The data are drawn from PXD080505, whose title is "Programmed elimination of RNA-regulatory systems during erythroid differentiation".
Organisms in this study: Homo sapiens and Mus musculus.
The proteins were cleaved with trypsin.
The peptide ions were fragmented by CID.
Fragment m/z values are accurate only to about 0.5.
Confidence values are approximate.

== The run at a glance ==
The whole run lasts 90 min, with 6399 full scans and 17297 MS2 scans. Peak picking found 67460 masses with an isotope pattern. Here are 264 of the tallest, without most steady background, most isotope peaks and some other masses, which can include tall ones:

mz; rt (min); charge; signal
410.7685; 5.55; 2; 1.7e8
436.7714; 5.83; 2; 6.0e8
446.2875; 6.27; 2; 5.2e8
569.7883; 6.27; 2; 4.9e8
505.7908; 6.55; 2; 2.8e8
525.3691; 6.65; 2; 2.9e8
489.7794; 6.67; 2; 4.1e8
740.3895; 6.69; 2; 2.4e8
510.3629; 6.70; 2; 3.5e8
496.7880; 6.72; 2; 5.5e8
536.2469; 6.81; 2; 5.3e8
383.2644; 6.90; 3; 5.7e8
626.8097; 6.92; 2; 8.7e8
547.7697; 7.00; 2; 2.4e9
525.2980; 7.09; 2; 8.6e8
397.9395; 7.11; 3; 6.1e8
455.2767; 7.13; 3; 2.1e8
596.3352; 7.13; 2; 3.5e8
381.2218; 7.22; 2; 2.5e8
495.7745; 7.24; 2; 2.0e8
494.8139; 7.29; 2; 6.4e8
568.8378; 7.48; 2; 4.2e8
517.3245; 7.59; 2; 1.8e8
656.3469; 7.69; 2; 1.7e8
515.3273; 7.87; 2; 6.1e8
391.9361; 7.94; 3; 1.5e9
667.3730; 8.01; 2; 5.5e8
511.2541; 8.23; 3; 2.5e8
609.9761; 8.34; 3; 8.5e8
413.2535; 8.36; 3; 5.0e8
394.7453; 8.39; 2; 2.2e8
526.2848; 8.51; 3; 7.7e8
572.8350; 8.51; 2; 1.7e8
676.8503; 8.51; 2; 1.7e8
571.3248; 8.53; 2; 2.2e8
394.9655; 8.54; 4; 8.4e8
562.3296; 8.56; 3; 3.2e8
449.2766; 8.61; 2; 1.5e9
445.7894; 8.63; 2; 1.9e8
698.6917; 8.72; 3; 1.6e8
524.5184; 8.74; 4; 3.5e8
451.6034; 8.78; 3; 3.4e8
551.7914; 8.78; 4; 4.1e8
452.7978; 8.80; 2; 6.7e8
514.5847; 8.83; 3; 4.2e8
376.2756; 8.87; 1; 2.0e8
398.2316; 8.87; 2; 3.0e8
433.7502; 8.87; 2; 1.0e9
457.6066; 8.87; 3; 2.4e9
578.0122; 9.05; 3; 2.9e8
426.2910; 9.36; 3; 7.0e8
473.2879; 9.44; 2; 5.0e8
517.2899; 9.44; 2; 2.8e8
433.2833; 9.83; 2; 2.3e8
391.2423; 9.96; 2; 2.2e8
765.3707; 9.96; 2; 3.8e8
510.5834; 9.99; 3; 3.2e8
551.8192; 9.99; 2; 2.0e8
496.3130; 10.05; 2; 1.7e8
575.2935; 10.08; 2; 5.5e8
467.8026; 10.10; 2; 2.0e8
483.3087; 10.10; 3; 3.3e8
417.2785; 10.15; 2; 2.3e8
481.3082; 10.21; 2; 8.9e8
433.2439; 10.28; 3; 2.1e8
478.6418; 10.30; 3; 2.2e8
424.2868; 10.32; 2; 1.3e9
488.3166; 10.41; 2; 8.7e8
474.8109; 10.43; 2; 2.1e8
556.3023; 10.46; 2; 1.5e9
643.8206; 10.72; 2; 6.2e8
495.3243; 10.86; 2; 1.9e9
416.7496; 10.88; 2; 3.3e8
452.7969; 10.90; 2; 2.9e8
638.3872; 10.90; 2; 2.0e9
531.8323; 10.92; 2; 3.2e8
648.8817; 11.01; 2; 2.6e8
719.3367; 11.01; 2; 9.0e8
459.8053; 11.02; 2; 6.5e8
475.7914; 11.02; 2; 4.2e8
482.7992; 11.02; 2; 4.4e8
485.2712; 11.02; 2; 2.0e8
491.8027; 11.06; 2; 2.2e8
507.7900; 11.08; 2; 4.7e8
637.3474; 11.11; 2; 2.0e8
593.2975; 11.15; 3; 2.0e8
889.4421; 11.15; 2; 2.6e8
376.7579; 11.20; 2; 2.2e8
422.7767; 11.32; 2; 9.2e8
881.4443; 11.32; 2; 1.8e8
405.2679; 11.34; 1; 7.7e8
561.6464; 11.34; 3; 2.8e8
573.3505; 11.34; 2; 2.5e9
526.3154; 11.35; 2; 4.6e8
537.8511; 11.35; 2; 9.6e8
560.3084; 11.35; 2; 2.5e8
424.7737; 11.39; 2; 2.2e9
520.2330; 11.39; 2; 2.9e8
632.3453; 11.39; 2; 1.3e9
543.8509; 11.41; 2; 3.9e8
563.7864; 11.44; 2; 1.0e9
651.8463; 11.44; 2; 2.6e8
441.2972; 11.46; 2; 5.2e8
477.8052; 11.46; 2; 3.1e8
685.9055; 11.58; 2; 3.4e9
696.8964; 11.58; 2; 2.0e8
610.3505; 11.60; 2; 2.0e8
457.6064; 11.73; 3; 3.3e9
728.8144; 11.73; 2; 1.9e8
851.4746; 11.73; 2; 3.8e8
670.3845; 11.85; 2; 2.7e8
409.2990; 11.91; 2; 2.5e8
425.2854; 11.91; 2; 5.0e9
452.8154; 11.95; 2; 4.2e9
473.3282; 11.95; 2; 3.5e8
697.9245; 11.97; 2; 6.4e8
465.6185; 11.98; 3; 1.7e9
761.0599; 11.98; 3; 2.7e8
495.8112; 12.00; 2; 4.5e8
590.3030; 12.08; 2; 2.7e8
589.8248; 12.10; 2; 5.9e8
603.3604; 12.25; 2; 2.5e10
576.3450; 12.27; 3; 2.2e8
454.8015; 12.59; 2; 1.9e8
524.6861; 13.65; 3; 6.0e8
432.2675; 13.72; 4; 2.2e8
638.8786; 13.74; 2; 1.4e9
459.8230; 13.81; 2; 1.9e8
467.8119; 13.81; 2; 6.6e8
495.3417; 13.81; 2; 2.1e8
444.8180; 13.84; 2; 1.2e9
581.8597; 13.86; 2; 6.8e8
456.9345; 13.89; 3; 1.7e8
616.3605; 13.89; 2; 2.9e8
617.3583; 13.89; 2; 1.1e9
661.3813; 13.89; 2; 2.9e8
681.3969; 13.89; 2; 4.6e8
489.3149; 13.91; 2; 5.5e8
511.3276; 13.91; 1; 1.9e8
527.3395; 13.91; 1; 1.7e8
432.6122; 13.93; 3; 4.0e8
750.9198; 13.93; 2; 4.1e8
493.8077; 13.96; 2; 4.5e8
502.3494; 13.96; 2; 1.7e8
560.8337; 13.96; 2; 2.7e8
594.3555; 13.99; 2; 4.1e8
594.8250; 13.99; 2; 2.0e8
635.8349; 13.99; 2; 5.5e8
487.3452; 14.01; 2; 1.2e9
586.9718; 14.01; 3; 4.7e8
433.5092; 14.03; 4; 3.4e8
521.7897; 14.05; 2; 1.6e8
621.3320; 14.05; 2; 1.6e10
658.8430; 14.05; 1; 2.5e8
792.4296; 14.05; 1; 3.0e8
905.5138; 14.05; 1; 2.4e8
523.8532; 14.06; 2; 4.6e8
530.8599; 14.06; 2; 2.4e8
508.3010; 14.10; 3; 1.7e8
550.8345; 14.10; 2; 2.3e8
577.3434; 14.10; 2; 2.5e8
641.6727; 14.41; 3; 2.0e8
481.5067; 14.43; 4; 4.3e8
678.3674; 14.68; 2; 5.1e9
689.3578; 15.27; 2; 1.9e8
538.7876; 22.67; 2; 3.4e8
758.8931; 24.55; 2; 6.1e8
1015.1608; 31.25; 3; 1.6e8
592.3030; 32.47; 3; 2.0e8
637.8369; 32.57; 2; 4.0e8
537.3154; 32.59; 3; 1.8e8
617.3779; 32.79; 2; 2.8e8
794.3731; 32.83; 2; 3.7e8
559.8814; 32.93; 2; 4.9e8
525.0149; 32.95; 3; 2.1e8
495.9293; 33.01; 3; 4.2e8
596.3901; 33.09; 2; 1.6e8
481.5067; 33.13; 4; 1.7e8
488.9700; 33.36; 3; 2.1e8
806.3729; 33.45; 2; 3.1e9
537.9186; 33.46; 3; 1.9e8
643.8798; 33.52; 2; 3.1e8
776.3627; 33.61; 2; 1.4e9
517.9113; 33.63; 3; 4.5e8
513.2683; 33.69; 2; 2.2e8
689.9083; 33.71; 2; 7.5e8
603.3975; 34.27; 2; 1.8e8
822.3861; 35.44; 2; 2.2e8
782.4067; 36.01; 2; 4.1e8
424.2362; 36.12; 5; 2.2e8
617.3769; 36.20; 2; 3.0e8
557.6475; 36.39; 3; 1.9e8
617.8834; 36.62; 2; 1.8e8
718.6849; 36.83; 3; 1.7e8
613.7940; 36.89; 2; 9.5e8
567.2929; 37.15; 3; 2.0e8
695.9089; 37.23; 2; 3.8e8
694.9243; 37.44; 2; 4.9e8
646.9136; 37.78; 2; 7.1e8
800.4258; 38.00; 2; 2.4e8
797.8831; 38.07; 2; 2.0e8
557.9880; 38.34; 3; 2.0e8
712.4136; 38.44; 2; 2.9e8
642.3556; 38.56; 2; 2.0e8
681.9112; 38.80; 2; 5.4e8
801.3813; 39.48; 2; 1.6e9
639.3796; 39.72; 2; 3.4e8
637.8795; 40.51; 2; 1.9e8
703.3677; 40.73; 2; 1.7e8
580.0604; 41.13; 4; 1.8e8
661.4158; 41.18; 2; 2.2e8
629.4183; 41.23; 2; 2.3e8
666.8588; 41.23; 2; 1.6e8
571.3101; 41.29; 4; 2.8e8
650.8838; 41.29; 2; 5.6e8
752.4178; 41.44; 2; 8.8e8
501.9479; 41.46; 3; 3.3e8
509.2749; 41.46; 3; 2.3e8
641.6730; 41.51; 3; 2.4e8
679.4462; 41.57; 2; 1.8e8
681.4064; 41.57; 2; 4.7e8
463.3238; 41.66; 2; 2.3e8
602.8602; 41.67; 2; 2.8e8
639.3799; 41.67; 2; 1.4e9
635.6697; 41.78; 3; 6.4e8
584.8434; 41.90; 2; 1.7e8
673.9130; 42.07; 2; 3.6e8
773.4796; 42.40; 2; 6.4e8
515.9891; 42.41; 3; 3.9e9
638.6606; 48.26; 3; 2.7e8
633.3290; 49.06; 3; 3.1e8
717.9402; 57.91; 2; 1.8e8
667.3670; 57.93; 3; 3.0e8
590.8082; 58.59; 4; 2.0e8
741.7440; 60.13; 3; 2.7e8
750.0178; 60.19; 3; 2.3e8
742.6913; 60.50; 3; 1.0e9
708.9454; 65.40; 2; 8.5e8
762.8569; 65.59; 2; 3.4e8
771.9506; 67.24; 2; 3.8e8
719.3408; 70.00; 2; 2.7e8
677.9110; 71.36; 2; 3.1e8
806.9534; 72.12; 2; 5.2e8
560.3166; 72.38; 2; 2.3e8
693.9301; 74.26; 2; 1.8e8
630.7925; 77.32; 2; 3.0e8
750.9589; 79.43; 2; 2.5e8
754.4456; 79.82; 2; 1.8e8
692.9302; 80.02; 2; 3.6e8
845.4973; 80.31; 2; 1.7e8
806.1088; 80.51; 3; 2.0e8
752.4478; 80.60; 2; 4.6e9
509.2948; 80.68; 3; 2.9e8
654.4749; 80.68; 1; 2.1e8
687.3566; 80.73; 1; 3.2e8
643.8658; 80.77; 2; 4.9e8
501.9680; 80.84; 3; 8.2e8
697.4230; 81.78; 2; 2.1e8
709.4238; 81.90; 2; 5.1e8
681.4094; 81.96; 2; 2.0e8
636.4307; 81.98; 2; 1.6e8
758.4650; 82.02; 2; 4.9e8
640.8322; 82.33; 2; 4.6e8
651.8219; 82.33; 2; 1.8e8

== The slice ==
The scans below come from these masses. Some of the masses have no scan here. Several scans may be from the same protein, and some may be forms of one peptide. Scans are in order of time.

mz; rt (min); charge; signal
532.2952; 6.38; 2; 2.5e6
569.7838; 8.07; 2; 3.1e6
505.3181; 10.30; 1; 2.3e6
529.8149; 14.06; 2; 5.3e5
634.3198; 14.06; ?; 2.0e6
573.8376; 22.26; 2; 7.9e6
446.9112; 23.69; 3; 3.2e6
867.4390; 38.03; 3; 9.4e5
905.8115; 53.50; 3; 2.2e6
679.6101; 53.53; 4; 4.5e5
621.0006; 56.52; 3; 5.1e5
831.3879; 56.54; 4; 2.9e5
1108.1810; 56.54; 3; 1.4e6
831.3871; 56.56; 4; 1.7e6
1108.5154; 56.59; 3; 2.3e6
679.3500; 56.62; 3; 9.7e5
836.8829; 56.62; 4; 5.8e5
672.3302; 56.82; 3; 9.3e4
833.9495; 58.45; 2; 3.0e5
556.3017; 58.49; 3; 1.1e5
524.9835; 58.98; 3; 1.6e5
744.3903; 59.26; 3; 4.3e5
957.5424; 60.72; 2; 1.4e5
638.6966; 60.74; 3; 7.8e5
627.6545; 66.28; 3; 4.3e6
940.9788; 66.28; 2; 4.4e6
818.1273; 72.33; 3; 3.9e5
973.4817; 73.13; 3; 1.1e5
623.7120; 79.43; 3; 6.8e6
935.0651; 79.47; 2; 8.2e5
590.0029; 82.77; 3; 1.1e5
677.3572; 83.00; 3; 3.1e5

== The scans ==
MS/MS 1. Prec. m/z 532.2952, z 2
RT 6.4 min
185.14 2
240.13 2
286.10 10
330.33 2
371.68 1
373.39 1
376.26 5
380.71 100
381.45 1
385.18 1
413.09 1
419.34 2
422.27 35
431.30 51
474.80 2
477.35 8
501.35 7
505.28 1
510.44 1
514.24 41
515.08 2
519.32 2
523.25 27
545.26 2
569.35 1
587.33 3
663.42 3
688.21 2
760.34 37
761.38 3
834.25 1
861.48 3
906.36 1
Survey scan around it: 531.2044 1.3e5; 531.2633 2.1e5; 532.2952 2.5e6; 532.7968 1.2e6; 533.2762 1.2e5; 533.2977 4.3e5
Peak assignments:
- 376.26: y1
- 477.35: y2
- 663.42: y4
- 760.34: y5
- 380.71: y5²⁺
- 861.48: y6
- 431.30: y6²⁺
- 587.33: b6
- 422.27: y6-H2O²⁺
- 185.14: b2-H2O
- 286.10: b3-H2O
- 523.25: precursor-H2O²⁺
- 761.38: y5 13C
Leading candidate: TTTPGETK(tmt)
Match probability: 99%
Not ruled out: none close

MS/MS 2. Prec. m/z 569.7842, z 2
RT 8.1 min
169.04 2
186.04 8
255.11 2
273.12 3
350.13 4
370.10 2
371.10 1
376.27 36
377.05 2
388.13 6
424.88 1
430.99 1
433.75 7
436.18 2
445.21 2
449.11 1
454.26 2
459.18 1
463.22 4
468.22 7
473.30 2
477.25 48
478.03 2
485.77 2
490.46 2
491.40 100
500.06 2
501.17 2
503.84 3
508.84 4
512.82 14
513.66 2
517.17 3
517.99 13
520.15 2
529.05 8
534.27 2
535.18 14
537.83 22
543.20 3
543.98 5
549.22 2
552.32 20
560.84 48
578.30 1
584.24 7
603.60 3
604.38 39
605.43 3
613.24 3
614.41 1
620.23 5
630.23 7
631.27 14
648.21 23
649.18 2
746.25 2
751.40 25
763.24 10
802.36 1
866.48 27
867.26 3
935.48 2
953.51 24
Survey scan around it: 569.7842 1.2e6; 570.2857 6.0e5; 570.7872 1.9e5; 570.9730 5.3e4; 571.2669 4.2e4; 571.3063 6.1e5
Peak assignments:
- 376.27: y1
- 491.40: y2
- 604.38: y3
- 751.40: y4
- 866.48: y5
- 433.75: y5²⁺
- 953.51: y6
- 477.25: y6²⁺
- 512.82: y7²⁺
- 186.04: b2
- 273.12: b3
- 388.13: b4
- 535.18: b5
- 648.21: b6
- 763.24: b7
- 255.11: b3-H2O
- 370.10: b4-H2O
- 517.17: b5-H2O
- 630.23: b6-H2O
- 631.27: b6-NH3
- 620.23: a6
- 560.84: precursor-H2O²⁺
- 605.43: y3 13C
- 649.18: b6 13C
Leading candidate: NASDM(ox)IDK(tmt)
Match probability: 99%
Not ruled out: none close

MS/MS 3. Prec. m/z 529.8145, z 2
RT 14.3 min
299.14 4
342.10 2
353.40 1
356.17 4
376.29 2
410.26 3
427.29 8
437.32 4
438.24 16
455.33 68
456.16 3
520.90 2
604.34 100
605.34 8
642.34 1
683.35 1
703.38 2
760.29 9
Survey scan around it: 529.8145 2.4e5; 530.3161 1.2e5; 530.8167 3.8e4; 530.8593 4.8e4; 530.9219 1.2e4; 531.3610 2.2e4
Peak assignments:
- 376.29: y1
- 604.34: y3
- 760.29: y5
- 299.14: b3
- 356.17: b4
- 455.33: b5
- 683.35: b7
- 438.24: b5-NH3
- 427.29: a5
- 520.90: precursor-H2O²⁺
- 456.16: b5 13C
- 605.34: y3 13C
Leading candidate: NALGVPMK(tmt)
Match probability: 99%
Not ruled out: none close

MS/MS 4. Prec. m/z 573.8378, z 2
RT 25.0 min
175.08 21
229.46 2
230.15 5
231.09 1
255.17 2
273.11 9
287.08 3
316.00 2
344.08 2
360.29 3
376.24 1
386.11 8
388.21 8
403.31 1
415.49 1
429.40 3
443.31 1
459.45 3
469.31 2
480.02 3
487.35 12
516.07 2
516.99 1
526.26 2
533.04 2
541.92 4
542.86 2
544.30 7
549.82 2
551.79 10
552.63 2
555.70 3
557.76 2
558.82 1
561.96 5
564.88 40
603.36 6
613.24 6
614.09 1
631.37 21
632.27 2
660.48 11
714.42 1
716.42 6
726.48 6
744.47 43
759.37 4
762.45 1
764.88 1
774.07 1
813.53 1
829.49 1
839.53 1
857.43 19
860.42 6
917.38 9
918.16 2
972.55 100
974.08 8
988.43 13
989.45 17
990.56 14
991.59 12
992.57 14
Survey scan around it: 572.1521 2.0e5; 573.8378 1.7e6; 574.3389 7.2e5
Peak assignments:
- 175.08: y1
- 660.48: y6
- 759.37: y7
- 860.42: y8
- 287.08: b1
- 388.21: b2
- 487.35: b3
- 544.30: b4
- 631.37: b5
- 744.47: b6
- 857.43: b7
- 972.55: b8
- 273.11: y2-NH3
- 386.11: y3-NH3
- 613.24: b5-H2O
- 726.48: b6-H2O
- 360.29: a2
- 459.45: a3
- 716.42: a6
- 564.88: precursor-H2O²⁺
- 614.09: b5-H2O 13C
- 632.27: b5 13C
Leading candidate: (tmt)-GTVGSILDR
Match probability: 99%
Not ruled out: none close

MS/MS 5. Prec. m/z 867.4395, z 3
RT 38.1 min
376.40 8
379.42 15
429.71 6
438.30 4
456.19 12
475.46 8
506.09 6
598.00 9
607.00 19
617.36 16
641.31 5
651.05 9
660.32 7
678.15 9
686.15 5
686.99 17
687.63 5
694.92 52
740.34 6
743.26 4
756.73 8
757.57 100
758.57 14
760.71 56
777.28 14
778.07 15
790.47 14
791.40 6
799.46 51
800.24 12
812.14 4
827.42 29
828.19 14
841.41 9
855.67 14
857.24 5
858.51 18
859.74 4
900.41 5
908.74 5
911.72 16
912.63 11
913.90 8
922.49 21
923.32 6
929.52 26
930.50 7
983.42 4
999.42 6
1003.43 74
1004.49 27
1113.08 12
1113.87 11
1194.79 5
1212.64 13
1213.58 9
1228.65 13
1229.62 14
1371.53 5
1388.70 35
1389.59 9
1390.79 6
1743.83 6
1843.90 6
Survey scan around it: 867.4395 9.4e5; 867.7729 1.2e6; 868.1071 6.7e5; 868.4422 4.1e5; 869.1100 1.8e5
Peak assignments:
- 376.40: y1
- 660.32: y4
- 757.57: y5
- 379.42: y5²⁺
- 858.51: y6
- 429.71: y6²⁺
- 929.52: y7
- 1212.64: y10
- 607.00: y10²⁺
- 686.99: y11²⁺
- 799.46: y13²⁺
- 617.36: b3
- 777.28: b4
- 1003.43: b6
- 1228.65: b8
- 1388.70: b9
- 694.92: b9²⁺
- 743.26: b10²⁺
- 1843.90: b14
- 922.49: b14²⁺
- 999.42: b16²⁺
- 1113.08: b18²⁺
- 740.34: y5-NH3
- 841.41: y6-NH3
- 1194.79: y10-H2O
- 598.00: y10-H2O²⁺
- 678.15: y11-H2O²⁺
- 790.47: y13-H2O²⁺
- 983.42: y16-H2O²⁺
- 857.24: b5-NH3
- 1371.53: b9-NH3
- 778.07: b11-H2O²⁺
- 827.42: b12-H2O²⁺
- 758.57: y5 13C
- 930.50: y7 13C
- 1004.49: b6 13C
- 1213.58: y10 13C
- 1389.59: b9 13C
Leading candidate: (tmt)-C(cam)LNC(cam)PEPQC(cam)PSVATPGQVK(tmt)
Match probability: 99%
Not ruled out: none close

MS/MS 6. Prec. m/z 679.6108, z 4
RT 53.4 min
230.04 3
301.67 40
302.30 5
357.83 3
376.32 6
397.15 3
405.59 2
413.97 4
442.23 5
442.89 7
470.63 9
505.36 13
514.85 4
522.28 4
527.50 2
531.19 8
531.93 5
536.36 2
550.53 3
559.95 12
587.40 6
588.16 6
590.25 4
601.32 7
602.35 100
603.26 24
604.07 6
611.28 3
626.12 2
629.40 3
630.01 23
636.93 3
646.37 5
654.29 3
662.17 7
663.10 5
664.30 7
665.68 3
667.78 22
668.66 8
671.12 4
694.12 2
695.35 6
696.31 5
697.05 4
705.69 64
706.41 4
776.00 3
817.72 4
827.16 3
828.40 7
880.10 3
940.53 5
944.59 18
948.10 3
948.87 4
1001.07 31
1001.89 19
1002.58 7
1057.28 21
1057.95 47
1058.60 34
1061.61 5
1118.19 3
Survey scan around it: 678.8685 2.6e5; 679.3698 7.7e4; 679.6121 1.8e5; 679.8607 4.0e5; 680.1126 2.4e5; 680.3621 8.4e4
Peak assignments:
- 376.32: y1
- 505.36: y2
- 602.35: y3
- 301.67: y3²⁺
- 559.95: b8²⁺
- 880.10: b12²⁺
- 944.59: b13²⁺
- 1001.07: b14²⁺
- 1057.95: b15²⁺
- 442.23: b2-H2O
- 603.26: y3 13C
Leading candidate: (tmt)-DDDDEEIGGPK(tmt)EELIPEK(tmt)
Match probability: 99%
Not ruled out: none close

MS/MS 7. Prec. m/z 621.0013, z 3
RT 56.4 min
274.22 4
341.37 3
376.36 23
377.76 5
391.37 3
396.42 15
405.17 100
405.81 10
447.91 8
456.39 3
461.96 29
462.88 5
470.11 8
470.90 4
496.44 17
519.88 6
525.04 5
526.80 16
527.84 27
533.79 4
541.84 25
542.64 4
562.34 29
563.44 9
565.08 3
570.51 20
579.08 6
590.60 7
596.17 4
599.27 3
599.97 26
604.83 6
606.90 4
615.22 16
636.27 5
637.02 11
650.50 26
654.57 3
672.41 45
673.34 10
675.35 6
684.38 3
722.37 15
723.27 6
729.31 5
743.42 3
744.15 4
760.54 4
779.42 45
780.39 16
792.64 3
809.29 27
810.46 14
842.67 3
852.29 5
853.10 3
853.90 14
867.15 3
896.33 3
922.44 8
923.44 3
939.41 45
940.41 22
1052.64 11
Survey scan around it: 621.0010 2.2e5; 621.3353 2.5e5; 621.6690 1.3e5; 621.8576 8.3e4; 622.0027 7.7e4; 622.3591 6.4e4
Peak assignments:
- 376.36: y1
- 562.34: y2
- 722.37: y3
- 779.42: y4
- 939.41: y5
- 470.11: y5²⁺
- 1052.64: y6
- 526.80: y6²⁺
- 456.39: b2
- 672.41: b4
- 405.17: b5²⁺
- 461.96: b6²⁺
- 541.84: b7²⁺
- 570.51: b8²⁺
- 650.50: b9²⁺
- 743.42: b10²⁺
- 396.42: b5-H2O²⁺
- 615.22: precursor-H2O³⁺
- 563.44: y2 13C
- 673.34: b4 13C
- 723.27: y3 13C
- 780.39: y4 13C
- 940.41: y5 13C
Leading candidate: (tmt)-ILSEHLC(cam)GC(cam)WK(tmt)
Match probability: 99%
Not ruled out: none close

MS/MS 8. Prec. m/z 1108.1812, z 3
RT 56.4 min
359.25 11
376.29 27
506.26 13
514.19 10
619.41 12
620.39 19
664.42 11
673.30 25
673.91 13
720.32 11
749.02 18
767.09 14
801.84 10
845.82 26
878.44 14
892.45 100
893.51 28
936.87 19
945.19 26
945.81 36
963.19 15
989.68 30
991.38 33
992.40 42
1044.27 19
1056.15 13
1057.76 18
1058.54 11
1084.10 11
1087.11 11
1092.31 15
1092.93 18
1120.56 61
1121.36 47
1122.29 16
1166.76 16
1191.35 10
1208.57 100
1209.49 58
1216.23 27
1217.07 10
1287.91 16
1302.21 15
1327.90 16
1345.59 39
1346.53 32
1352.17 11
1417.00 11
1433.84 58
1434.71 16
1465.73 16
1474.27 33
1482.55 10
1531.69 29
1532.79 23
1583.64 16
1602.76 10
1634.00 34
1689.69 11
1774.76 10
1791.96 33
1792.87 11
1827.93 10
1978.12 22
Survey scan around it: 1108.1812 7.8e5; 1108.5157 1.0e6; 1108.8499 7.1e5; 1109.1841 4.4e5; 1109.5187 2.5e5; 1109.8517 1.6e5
Peak assignments:
- 376.29: y1
- 620.39: y3
- 878.44: y5
- 992.40: y6
- 1208.57: y8
- 1345.59: y9
- 673.30: y9²⁺
- 1531.69: y10
- 1602.76: y11
- 801.84: y11²⁺
- 1689.69: y12
- 845.82: y12²⁺
- 945.81: y14²⁺
- 1166.76: y18²⁺
- 1216.23: y19²⁺
- 1302.21: y21²⁺
- 1482.55: y24²⁺
- 359.25: b1
- 506.26: b2
- 619.41: b3
- 720.32: b4
- 892.45: b6
- 991.38: b7
- 1120.56: b8
- 1433.84: b11
- 1634.00: b13
- 1791.96: b15
- 1978.12: b16
- 989.68: b16²⁺
- 1287.91: b21²⁺
- 1352.17: b22²⁺
- 1417.00: b23²⁺
- 1474.27: b24²⁺
- 893.51: b6 13C
- 1209.49: y8 13C
- 1346.53: y9 13C
- 1434.71: b11 13C
- 1532.79: y10 13C
- 1792.87: b15 13C
Leading candidate: (tmt)-EFITGDVEPTDAESAWHSENEEEDK(tmt)
Match probability: 99%
Not ruled out: none close

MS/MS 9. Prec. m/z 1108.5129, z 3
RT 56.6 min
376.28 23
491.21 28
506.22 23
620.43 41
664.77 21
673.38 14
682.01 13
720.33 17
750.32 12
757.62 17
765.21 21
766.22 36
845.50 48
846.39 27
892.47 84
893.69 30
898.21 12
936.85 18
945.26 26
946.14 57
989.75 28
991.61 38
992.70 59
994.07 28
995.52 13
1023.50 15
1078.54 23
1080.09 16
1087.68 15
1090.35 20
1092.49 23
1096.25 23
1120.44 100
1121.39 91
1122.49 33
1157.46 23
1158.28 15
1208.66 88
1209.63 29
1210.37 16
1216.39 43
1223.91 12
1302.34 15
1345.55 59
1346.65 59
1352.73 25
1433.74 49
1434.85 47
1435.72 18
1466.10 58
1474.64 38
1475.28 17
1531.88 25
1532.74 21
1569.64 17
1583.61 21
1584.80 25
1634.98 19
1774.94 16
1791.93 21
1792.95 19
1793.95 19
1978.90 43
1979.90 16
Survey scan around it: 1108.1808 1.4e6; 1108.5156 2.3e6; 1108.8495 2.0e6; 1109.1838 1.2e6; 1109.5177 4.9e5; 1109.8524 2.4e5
Peak assignments:
- 376.28: y1
- 491.21: y2
- 620.43: y3
- 992.70: y6
- 1208.66: y8
- 1345.55: y9
- 673.38: y9²⁺
- 1531.88: y10
- 766.22: y10²⁺
- 845.50: y12²⁺
- 945.26: y14²⁺
- 1216.39: y19²⁺
- 1302.34: y21²⁺
- 506.22: b2
- 720.33: b4
- 892.47: b6
- 991.61: b7
- 1120.44: b8
- 1433.74: b11
- 1791.93: b15
- 989.75: b16²⁺
- 1584.80: y11-H2O
- 994.07: y15-H2O²⁺
- 1092.49: b18-H2O²⁺ or a8
- 1209.63: y8 13C
- 1346.65: y9 13C
- 1434.85: b11 13C
- 1532.74: y10 13C
- 1792.95: b15 13C
Leading candidate: (tmt)-EFITGDVEPTDAESAWHSENEEEDK(tmt) at M+1
Match probability: 60%
Not ruled out: none close

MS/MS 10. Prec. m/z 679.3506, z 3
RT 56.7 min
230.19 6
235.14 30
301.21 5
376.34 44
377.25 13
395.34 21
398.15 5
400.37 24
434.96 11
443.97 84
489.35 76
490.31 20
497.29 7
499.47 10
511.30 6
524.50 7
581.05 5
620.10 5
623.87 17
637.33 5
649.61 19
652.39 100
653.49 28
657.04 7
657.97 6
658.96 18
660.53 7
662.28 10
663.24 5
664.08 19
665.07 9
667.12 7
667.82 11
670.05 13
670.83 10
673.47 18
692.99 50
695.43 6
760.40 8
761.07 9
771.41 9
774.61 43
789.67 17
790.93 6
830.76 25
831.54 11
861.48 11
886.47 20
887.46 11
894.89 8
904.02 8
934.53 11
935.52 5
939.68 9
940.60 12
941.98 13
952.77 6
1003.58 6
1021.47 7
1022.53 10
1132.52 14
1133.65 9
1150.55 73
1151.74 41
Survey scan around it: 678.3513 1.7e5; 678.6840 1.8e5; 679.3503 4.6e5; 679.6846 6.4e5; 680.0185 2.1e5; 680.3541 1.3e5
Peak assignments:
- 376.34: y1
- 489.35: y2
- 652.39: y3
- 395.34: y4²⁺
- 886.47: y5
- 443.97: y5²⁺
- 524.50: b2
- 771.41: b4
- 934.53: b5
- 1021.47: b6
- 511.30: b6²⁺
- 1150.55: b7
- 692.99: b9²⁺
- 774.61: b10²⁺
- 667.82: y9-H2O²⁺
- 1132.52: b7-H2O
- 830.76: y11²⁺ or b11²⁺
- 673.47: precursor-H2O³⁺
- 490.31: y2 13C
- 653.49: y3 13C
- 887.46: y5 13C
- 935.52: b5 13C
- 1133.65: b7-H2O 13C
- 1151.74: b7 13C
Leading candidate: (tmt)-FFC(cam)SYSEPHYIK(tmt)
Match probability: 99%
Not ruled out: none close

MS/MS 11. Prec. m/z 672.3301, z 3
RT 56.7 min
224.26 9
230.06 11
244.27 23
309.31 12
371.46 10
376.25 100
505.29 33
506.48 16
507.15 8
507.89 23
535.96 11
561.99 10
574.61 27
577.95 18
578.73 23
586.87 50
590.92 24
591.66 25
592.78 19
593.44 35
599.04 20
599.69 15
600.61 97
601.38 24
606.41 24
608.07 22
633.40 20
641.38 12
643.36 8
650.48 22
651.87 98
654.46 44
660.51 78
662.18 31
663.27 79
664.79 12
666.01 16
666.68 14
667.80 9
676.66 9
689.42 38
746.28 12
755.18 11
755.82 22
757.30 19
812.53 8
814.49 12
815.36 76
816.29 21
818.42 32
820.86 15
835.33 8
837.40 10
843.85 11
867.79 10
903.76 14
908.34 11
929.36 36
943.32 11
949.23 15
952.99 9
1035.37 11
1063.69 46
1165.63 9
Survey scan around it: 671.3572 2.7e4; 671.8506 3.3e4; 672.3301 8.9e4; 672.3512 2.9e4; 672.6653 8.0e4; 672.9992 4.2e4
Peak assignments:
- 376.25: y1
- 505.29: y2
- 815.36: y4
- 599.69: y7²⁺
- 689.42: b4
- 818.42: b5
- 1063.69: b7
- 600.61: b8²⁺
- 755.82: b10²⁺
- 820.86: b11²⁺
- 650.48: y3-H2O
- 666.68: precursor-H2O³⁺
- 816.29: y4 13C
Leading candidate: (tmt)-NVMDEMNHFYEK(tmt)
Match probability: 98%
Not ruled out: none close

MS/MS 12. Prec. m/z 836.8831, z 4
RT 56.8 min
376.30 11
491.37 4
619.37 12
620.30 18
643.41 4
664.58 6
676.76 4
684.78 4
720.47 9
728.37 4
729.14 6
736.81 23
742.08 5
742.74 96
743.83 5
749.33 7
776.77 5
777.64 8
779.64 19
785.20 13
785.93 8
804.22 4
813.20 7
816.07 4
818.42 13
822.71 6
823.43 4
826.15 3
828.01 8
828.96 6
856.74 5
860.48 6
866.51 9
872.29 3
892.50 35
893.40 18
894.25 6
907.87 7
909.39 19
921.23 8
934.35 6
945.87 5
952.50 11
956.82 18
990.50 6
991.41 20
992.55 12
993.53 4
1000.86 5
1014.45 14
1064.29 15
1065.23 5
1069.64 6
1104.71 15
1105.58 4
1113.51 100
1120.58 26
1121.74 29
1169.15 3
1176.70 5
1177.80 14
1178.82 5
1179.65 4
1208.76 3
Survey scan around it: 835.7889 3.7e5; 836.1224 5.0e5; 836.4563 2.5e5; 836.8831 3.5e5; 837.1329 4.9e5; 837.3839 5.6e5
Peak assignments: no ion series assigned
Leading candidate: unidentified

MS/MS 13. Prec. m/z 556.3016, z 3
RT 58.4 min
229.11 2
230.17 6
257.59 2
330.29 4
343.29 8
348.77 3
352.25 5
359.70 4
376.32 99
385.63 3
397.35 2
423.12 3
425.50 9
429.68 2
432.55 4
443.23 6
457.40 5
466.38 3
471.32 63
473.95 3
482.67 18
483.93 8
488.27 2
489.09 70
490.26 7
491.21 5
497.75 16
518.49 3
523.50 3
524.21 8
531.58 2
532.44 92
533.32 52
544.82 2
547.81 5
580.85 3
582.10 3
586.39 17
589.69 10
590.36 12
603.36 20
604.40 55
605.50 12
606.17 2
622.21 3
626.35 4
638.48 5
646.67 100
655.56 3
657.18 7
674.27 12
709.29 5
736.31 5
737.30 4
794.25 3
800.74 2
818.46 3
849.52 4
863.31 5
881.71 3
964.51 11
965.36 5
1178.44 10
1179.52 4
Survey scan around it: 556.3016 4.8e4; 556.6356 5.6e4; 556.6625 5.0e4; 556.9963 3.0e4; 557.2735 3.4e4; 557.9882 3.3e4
Peak assignments:
- 376.32: y1
- 489.09: y2
- 604.40: y3
- 818.46: y5
- 466.38: y6²⁺
- 655.56: y9²⁺
- 736.31: b4
- 849.52: b5
- 425.50: b5²⁺
- 964.51: b6
- 482.67: b6²⁺
- 532.44: b7²⁺
- 1178.44: b8
- 589.69: b8²⁺
- 646.67: b9²⁺
- 471.32: y2-H2O
- 586.39: y3-H2O
- 330.29: a1
- 605.50: y3 13C
- 965.36: b6 13C
- 1179.52: b8 13C
Leading candidate: (tmt)-QC(cam)SMLDVDLK(tmt)
Match probability: 99%
Not ruled out: none close

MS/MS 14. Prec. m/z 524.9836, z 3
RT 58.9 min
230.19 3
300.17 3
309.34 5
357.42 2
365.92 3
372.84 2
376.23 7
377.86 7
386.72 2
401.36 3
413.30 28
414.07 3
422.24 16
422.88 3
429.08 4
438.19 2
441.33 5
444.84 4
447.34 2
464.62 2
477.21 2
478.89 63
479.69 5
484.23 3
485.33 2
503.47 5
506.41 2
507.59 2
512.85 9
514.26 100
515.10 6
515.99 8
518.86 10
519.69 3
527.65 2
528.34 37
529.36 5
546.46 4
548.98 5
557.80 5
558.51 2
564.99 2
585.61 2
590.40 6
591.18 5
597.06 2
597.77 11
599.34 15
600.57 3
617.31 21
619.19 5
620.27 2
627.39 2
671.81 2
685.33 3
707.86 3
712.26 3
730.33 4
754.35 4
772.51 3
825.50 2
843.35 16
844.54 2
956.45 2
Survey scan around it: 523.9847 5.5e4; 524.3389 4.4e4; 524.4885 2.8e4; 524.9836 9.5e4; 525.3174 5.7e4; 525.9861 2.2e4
Peak assignments:
- 376.23: y1
- 617.31: y4
- 730.33: y5
- 401.36: y6²⁺
- 444.84: y7²⁺
- 685.33: b5
- 772.51: b6
- 843.35: b7
- 422.24: b7²⁺
- 956.45: b8
- 478.89: b8²⁺
- 514.26: b9²⁺
- 557.80: b10²⁺
- 441.33: y2-H2O
- 413.30: b7-H2O²⁺
- 599.34: b11²⁺ or y4-H2O
- 518.86: precursor-H2O³⁺
- 844.54: b7 13C
Leading candidate: (tmt)-AEALASAIAST(-h2o)K(tmt)
Match probability: 75%
Not ruled out: (tmt)-AEALASAIAS(-h2o)TK(tmt) (confidence 10%)

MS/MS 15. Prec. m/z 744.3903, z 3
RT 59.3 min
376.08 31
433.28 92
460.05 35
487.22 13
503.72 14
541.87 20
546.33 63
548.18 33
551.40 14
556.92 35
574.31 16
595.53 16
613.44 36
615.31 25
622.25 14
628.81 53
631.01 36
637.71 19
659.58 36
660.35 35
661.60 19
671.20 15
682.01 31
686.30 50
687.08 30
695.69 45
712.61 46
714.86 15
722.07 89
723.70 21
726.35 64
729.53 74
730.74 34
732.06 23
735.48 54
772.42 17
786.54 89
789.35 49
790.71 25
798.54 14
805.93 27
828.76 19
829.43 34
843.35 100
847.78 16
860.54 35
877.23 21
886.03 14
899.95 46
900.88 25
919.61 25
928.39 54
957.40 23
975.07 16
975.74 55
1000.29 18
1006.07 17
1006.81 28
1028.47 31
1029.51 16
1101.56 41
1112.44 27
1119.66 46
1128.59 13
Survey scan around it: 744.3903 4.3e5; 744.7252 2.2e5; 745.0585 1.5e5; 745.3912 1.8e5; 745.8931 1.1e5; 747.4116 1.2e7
Peak assignments:
- 376.08: y1
- 433.28: y2
- 789.35: y5
- 860.54: y6
- 975.74: y7
- 1112.44: y8
- 556.92: y8²⁺
- 613.44: y9²⁺
- 1119.66: b8
- 628.81: b9²⁺
- 686.30: b10²⁺
- 722.07: b11²⁺
- 786.54: b12²⁺
- 899.95: b14²⁺
- 928.39: b15²⁺
- 772.42: y5-NH3
- 551.40: b8-H2O²⁺
- 546.33: y3 or b3
- 843.35: b13²⁺ or y13²⁺
- 919.61: b6 or b15-H2O²⁺
Leading candidate: (tmt)-C(cam)GVEMLSLHDAENIGK(tmt)
Match probability: 99%
Not ruled out: none close

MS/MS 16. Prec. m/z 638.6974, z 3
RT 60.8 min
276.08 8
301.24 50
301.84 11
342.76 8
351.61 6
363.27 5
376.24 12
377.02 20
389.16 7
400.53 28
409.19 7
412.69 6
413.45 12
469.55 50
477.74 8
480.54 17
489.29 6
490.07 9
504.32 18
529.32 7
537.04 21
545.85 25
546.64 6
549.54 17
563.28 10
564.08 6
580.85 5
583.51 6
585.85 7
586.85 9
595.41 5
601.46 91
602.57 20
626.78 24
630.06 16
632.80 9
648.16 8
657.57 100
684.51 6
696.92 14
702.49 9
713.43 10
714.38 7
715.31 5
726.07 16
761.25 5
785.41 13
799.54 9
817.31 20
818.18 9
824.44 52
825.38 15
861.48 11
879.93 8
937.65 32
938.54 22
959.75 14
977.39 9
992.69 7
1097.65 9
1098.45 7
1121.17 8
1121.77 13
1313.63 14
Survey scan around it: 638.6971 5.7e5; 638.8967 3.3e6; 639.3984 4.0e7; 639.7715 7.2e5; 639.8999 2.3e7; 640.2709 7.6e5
Peak assignments:
- 376.24: y1
- 504.32: y2
- 601.46: y3
- 702.49: y4
- 817.31: y5
- 409.19: y5²⁺
- 977.39: y6
- 489.29: y6²⁺
- 545.85: y7²⁺
- 595.41: y8²⁺
- 301.24: b1
- 529.32: b3
- 824.44: b6
- 412.69: b6²⁺
- 937.65: b7
- 469.55: b7²⁺
- 1097.65: b8
- 549.54: b8²⁺
- 1313.63: b10
- 657.57: b10²⁺
- 583.51: y3-H2O
- 799.54: y5-H2O
- 537.04: y7-H2O²⁺
- 696.92: b11-H2O²⁺
- 632.80: precursor-H2O³⁺
- 602.57: y3 13C
- 818.18: y5 13C
- 825.38: b6 13C
- 938.54: b7 13C
Leading candidate: (tmt)-ADIPVVIC(cam)DTPQK(tmt)
Match probability: 99%
Not ruled out: none close

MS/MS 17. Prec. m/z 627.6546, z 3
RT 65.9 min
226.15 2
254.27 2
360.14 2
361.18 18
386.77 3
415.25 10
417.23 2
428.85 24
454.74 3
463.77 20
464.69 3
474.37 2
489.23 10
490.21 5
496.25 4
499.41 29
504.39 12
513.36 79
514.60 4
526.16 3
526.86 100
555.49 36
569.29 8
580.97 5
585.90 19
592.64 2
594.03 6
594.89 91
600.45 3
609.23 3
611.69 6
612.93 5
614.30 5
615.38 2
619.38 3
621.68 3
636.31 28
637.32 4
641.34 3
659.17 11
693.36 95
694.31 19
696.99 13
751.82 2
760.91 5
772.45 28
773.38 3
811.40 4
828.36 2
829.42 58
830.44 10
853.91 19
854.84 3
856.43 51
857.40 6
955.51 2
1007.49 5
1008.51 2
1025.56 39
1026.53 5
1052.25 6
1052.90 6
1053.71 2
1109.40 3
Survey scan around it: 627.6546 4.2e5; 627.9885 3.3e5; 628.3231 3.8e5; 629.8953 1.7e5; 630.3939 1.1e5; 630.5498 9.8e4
Peak assignments:
- 361.18: y2
- 489.23: y3
- 636.31: y4
- 693.36: y5
- 856.43: y6
- 428.85: y6²⁺
- 955.51: y7
- 526.86: y8²⁺
- 555.49: y9²⁺
- 772.45: b5
- 829.42: b6
- 415.25: b6²⁺
- 463.77: b7²⁺
- 1025.56: b8
- 513.36: b8²⁺
- 594.89: b9²⁺
- 696.99: b11²⁺
- 760.91: b12²⁺
- 853.91: b13²⁺
- 641.34: b4-H2O
- 811.40: b6-H2O
- 454.74: b7-H2O²⁺
- 1007.49: b8-H2O
- 504.39: b8-H2O²⁺
- 585.90: b9-H2O²⁺
- 637.32: y4 13C
- 694.31: y5 13C
- 773.38: b5 13C
- 830.44: b6 13C
- 857.40: y6 13C
- 1026.53: b8 13C
Leading candidate: (tmt)-QEGDLGPVYGFQWR
Match probability: 99%
Not ruled out: none close

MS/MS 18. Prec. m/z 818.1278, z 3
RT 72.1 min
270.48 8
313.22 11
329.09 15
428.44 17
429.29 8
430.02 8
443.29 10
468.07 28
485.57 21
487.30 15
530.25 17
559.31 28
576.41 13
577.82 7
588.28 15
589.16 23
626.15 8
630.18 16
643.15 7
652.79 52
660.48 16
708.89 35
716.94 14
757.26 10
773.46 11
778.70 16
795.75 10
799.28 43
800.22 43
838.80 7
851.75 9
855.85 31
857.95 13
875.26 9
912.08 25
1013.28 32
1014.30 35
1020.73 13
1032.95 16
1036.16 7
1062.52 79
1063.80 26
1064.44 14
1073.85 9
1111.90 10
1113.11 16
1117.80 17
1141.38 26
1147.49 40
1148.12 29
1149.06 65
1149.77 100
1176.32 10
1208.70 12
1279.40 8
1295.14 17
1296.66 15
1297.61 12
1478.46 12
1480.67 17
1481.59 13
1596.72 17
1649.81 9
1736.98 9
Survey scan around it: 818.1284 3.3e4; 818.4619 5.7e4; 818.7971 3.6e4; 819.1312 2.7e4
Peak assignments:
- 588.28: y8²⁺
- 652.79: y9²⁺
- 716.94: y10²⁺
- 855.85: y12²⁺
- 912.08: y13²⁺
- 1013.28: y15²⁺
- 1062.52: y16²⁺
- 708.89: y16³⁺
- 428.44: b2
- 559.31: b3
- 1020.73: b7
- 1149.77: b8
- 1032.95: b14²⁺
- 270.48: y2-H2O
- 443.29: y4-NH3
- 626.15: y14-H2O³⁺
Leading candidate: (tmt)-VVMALNYEEK(tmt)PPYATLR
Match probability: 99%
Not ruled out: none close

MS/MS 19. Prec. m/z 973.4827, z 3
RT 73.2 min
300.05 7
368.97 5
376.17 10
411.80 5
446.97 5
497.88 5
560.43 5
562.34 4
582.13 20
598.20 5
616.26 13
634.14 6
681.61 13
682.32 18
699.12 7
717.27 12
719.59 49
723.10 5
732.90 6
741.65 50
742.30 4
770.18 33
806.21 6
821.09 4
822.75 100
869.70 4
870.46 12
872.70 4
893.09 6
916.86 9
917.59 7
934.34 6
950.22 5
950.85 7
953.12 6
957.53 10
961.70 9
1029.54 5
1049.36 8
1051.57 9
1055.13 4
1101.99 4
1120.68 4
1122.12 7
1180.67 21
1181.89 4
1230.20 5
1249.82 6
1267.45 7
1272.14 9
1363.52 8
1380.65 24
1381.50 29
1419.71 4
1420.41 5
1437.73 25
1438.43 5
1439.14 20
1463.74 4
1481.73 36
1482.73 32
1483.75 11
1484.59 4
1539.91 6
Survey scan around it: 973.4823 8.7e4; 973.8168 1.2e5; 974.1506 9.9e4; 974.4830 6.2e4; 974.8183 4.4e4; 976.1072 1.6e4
Peak assignments:
- 376.17: y1
- 562.34: y2
- 822.75: y4
- 1051.57: y6
- 1437.73: y10
- 719.59: y10²⁺
- 770.18: y11²⁺
- 1180.67: b9
- 1267.45: b10
- 1380.65: b11
- 1481.73: b12
- 741.65: b12²⁺
- 1120.68: y7-H2O
- 1419.71: y10-H2O
- 1463.74: b12-H2O
- 682.32: b11-H2O²⁺ or b11-NH3²⁺
- 1482.73: b12 13C
Leading candidate: (tmt)-EAGGDYATWSITPDSSTQPYWK(tmt)
Match probability: 99%
Not ruled out: none close

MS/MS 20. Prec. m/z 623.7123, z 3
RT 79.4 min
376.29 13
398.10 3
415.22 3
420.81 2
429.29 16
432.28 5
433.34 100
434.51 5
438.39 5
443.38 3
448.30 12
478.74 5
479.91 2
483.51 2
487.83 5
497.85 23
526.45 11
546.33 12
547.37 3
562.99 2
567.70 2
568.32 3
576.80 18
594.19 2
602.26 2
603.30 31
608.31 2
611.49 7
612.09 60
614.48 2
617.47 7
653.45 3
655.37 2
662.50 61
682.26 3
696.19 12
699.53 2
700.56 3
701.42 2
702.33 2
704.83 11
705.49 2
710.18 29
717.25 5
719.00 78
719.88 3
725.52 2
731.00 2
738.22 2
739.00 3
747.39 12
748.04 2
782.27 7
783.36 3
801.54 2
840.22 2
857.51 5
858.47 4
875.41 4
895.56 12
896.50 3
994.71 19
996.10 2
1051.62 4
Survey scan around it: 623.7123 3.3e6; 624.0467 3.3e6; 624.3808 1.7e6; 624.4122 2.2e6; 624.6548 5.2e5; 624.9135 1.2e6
Peak assignments:
- 376.29: y1
- 433.34: y2
- 546.33: y3
- 603.30: y4
- 875.41: y7
- 438.39: y7²⁺
- 487.83: y8²⁺
- 612.09: b4
- 725.52: b5
- 895.56: b7
- 448.30: b7²⁺
- 994.71: b8
- 497.85: b8²⁺
- 1051.62: b9
- 526.45: b9²⁺
- 576.80: b10²⁺
- 662.50: b12²⁺
- 719.00: b13²⁺
- 747.39: b14²⁺
- 429.29: y7-H2O²⁺
- 710.18: b13-H2O²⁺
- 434.51: y2 13C
- 547.37: y3 13C
- 896.50: b7 13C
Leading candidate: (tmt)-PGEVLGLVGTNGIGK(tmt)
Match probability: 99%
Not ruled out: none close

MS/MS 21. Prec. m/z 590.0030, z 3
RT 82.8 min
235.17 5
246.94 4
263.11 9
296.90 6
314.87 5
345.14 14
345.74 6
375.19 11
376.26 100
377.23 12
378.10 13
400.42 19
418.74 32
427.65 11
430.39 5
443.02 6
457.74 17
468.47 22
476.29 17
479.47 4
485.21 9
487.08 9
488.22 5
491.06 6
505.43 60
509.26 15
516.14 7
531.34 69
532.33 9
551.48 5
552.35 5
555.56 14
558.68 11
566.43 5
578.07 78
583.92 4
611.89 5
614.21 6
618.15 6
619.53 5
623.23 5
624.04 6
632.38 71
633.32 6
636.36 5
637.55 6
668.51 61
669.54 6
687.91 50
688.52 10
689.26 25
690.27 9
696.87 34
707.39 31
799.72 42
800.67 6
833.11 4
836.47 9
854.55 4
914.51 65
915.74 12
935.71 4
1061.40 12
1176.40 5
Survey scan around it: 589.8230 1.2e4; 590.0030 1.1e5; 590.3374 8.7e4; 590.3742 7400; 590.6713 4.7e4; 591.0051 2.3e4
Peak assignments:
- 376.26: y1
- 505.43: y2
- 296.90: y3²⁺
- 707.39: y4
- 854.55: y5
- 427.65: y5²⁺
- 485.21: y6²⁺
- 555.56: b3
- 668.51: b4
- 799.72: b5
- 400.42: b5²⁺
- 914.51: b6
- 457.74: b6²⁺
- 1061.40: b7
- 531.34: b7²⁺
- 632.38: b9²⁺
- 696.87: b10²⁺
- 689.26: y4-H2O
- 836.47: y5-H2O
- 476.29: y6-H2O²⁺
- 687.91: b10-H2O²⁺
- 377.23: y1 13C
- 669.54: b4 13C
- 690.27: y4-H2O 13C
- 800.67: b5 13C
Leading candidate: (tmt)-IVLLMDFDSEK(tmt)
Match probability: 99%
Not ruled out: none close

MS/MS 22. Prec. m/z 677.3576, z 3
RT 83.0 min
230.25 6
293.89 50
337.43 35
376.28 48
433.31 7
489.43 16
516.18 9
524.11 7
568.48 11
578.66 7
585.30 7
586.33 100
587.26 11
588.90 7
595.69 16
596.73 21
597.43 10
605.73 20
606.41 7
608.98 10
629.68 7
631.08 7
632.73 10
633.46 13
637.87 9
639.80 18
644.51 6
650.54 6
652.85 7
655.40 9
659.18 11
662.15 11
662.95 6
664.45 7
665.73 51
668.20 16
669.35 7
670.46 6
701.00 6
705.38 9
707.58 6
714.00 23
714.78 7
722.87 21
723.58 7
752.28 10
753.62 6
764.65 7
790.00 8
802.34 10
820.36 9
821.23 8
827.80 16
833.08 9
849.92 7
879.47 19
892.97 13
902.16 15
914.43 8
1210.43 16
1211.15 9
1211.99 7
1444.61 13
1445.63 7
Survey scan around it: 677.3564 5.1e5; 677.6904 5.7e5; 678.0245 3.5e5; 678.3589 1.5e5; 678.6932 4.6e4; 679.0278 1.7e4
Peak assignments:
- 376.28: y1
- 489.43: y2
- 586.33: y3
- 293.89: y3²⁺
- 337.43: y4²⁺
- 820.36: y5
- 902.16: y13²⁺
- 802.34: b7
- 1210.43: b10
- 1444.61: b12
- 827.80: b14²⁺
- 892.97: y13-H2O²⁺
- 596.73: b10-H2O²⁺
- 714.00: b12-H2O²⁺
- 568.48: y3-H2O or b5
- 605.73: b10²⁺ or y8-H2O²⁺
- 655.40: b6 or y4-H2O
- 722.87: b12²⁺ or y10-H2O²⁺
- 587.26: y3 13C
- 1445.63: b12 13C
Leading candidate: QVPNESFFNFFSPLK(tmt)
Match probability: 99%
Not ruled out: none close

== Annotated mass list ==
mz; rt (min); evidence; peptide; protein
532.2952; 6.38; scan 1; TTTPGETK(tmt); Armc1
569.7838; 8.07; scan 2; NASDM(ox)IDK(tmt); Atp5f1c
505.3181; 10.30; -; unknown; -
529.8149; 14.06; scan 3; NALGVPMK(tmt); Vps13c
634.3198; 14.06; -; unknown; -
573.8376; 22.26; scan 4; (tmt)-GTVGSILDR; Abce1
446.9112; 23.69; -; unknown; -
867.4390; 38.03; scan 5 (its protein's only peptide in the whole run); (tmt)-C(cam)LNC(cam)PEPQC(cam)PSVATPGQVK(tmt); Rnf14 (rests on one peptide)
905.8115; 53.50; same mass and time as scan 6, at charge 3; (tmt)-DDDDEEIGGPK(tmt)EELIPEK(tmt); Naa15
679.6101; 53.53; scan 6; (tmt)-DDDDEEIGGPK(tmt)EELIPEK(tmt); Naa15
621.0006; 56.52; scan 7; (tmt)-ILSEHLC(cam)GC(cam)WK(tmt); Gvin1
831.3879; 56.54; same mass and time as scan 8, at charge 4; (tmt)-EFITGDVEPTDAESAWHSENEEEDK(tmt); Nap1l4
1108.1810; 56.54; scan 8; (tmt)-EFITGDVEPTDAESAWHSENEEEDK(tmt); Nap1l4
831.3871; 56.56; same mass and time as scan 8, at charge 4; (tmt)-EFITGDVEPTDAESAWHSENEEEDK(tmt); Nap1l4
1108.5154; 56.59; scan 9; (tmt)-EFITGDVEPTDAESAWHSENEEEDK(tmt) at M+1 (uncertain); Nap1l4, if the peptide is right
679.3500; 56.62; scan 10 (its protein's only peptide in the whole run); (tmt)-FFC(cam)SYSEPHYIK(tmt); Ap4b1 (rests on one peptide)
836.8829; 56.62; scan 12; unknown; -
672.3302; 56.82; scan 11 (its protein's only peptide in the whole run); (tmt)-NVMDEMNHFYEK(tmt); Rnasel (rests on one peptide)
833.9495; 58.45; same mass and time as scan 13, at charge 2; (tmt)-QC(cam)SMLDVDLK(tmt); Rock1
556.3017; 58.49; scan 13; (tmt)-QC(cam)SMLDVDLK(tmt); Rock1
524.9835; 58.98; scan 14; (tmt)-AEALASAIAST(-h2o)K(tmt) (site uncertain); Armc1
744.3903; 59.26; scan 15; (tmt)-C(cam)GVEMLSLHDAENIGK(tmt); Acsl5
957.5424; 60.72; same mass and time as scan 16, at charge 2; (tmt)-ADIPVVIC(cam)DTPQK(tmt); Acsl5
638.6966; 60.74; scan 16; (tmt)-ADIPVVIC(cam)DTPQK(tmt); Acsl5
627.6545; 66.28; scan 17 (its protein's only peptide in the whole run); (tmt)-QEGDLGPVYGFQWR; Tyms (rests on one peptide)
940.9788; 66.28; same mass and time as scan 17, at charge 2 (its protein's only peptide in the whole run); (tmt)-QEGDLGPVYGFQWR; Tyms (rests on one peptide)
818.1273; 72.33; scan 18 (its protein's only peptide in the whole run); (tmt)-VVMALNYEEK(tmt)PPYATLR; Vrk3 (rests on one peptide)
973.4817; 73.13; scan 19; (tmt)-EAGGDYATWSITPDSSTQPYWK(tmt); Gvin1
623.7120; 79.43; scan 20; (tmt)-PGEVLGLVGTNGIGK(tmt); Abce1
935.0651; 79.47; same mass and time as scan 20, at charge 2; (tmt)-PGEVLGLVGTNGIGK(tmt); Abce1
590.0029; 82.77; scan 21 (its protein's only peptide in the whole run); (tmt)-IVLLMDFDSEK(tmt); Vps41 (rests on one peptide)
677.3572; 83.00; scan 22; QVPNESFFNFFSPLK(tmt); Nap1l4

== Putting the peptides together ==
- Scans 1 and 14: 2 peptides of Armadillo repeat-containing protein 1 (Armc1, Q9D7A8). These scans cover residues 93-100 and 193-204 of its 282 residues.
- Scans 4 and 20: 2 peptides of ATP-binding cassette sub-family E member 1 (Abce1, P61222). These scans cover residues 102-116 and 182-190 of its 599 residues.
- Scans 7 and 19: 2 peptides of Interferon-induced very large GTPase 1 (Gvin1, Q80SU7). These scans cover residues 2283-2293 and 2364-2385 of its 2427 residues.
- Scans 8 and 22: 2 peptides of Nucleosome assembly protein 1-like 4 (Nap1l4, Q78ZA7). These scans cover residues 108-132 and 283-297 of its 375 residues. Scan 9 may belong here too.
- Scans 15 and 16: 2 peptides of Long-chain-fatty-acid--CoA ligase 5 (Acsl5, Q8JZR0). These scans cover residues 178-190 and 226-241 of its 683 residues.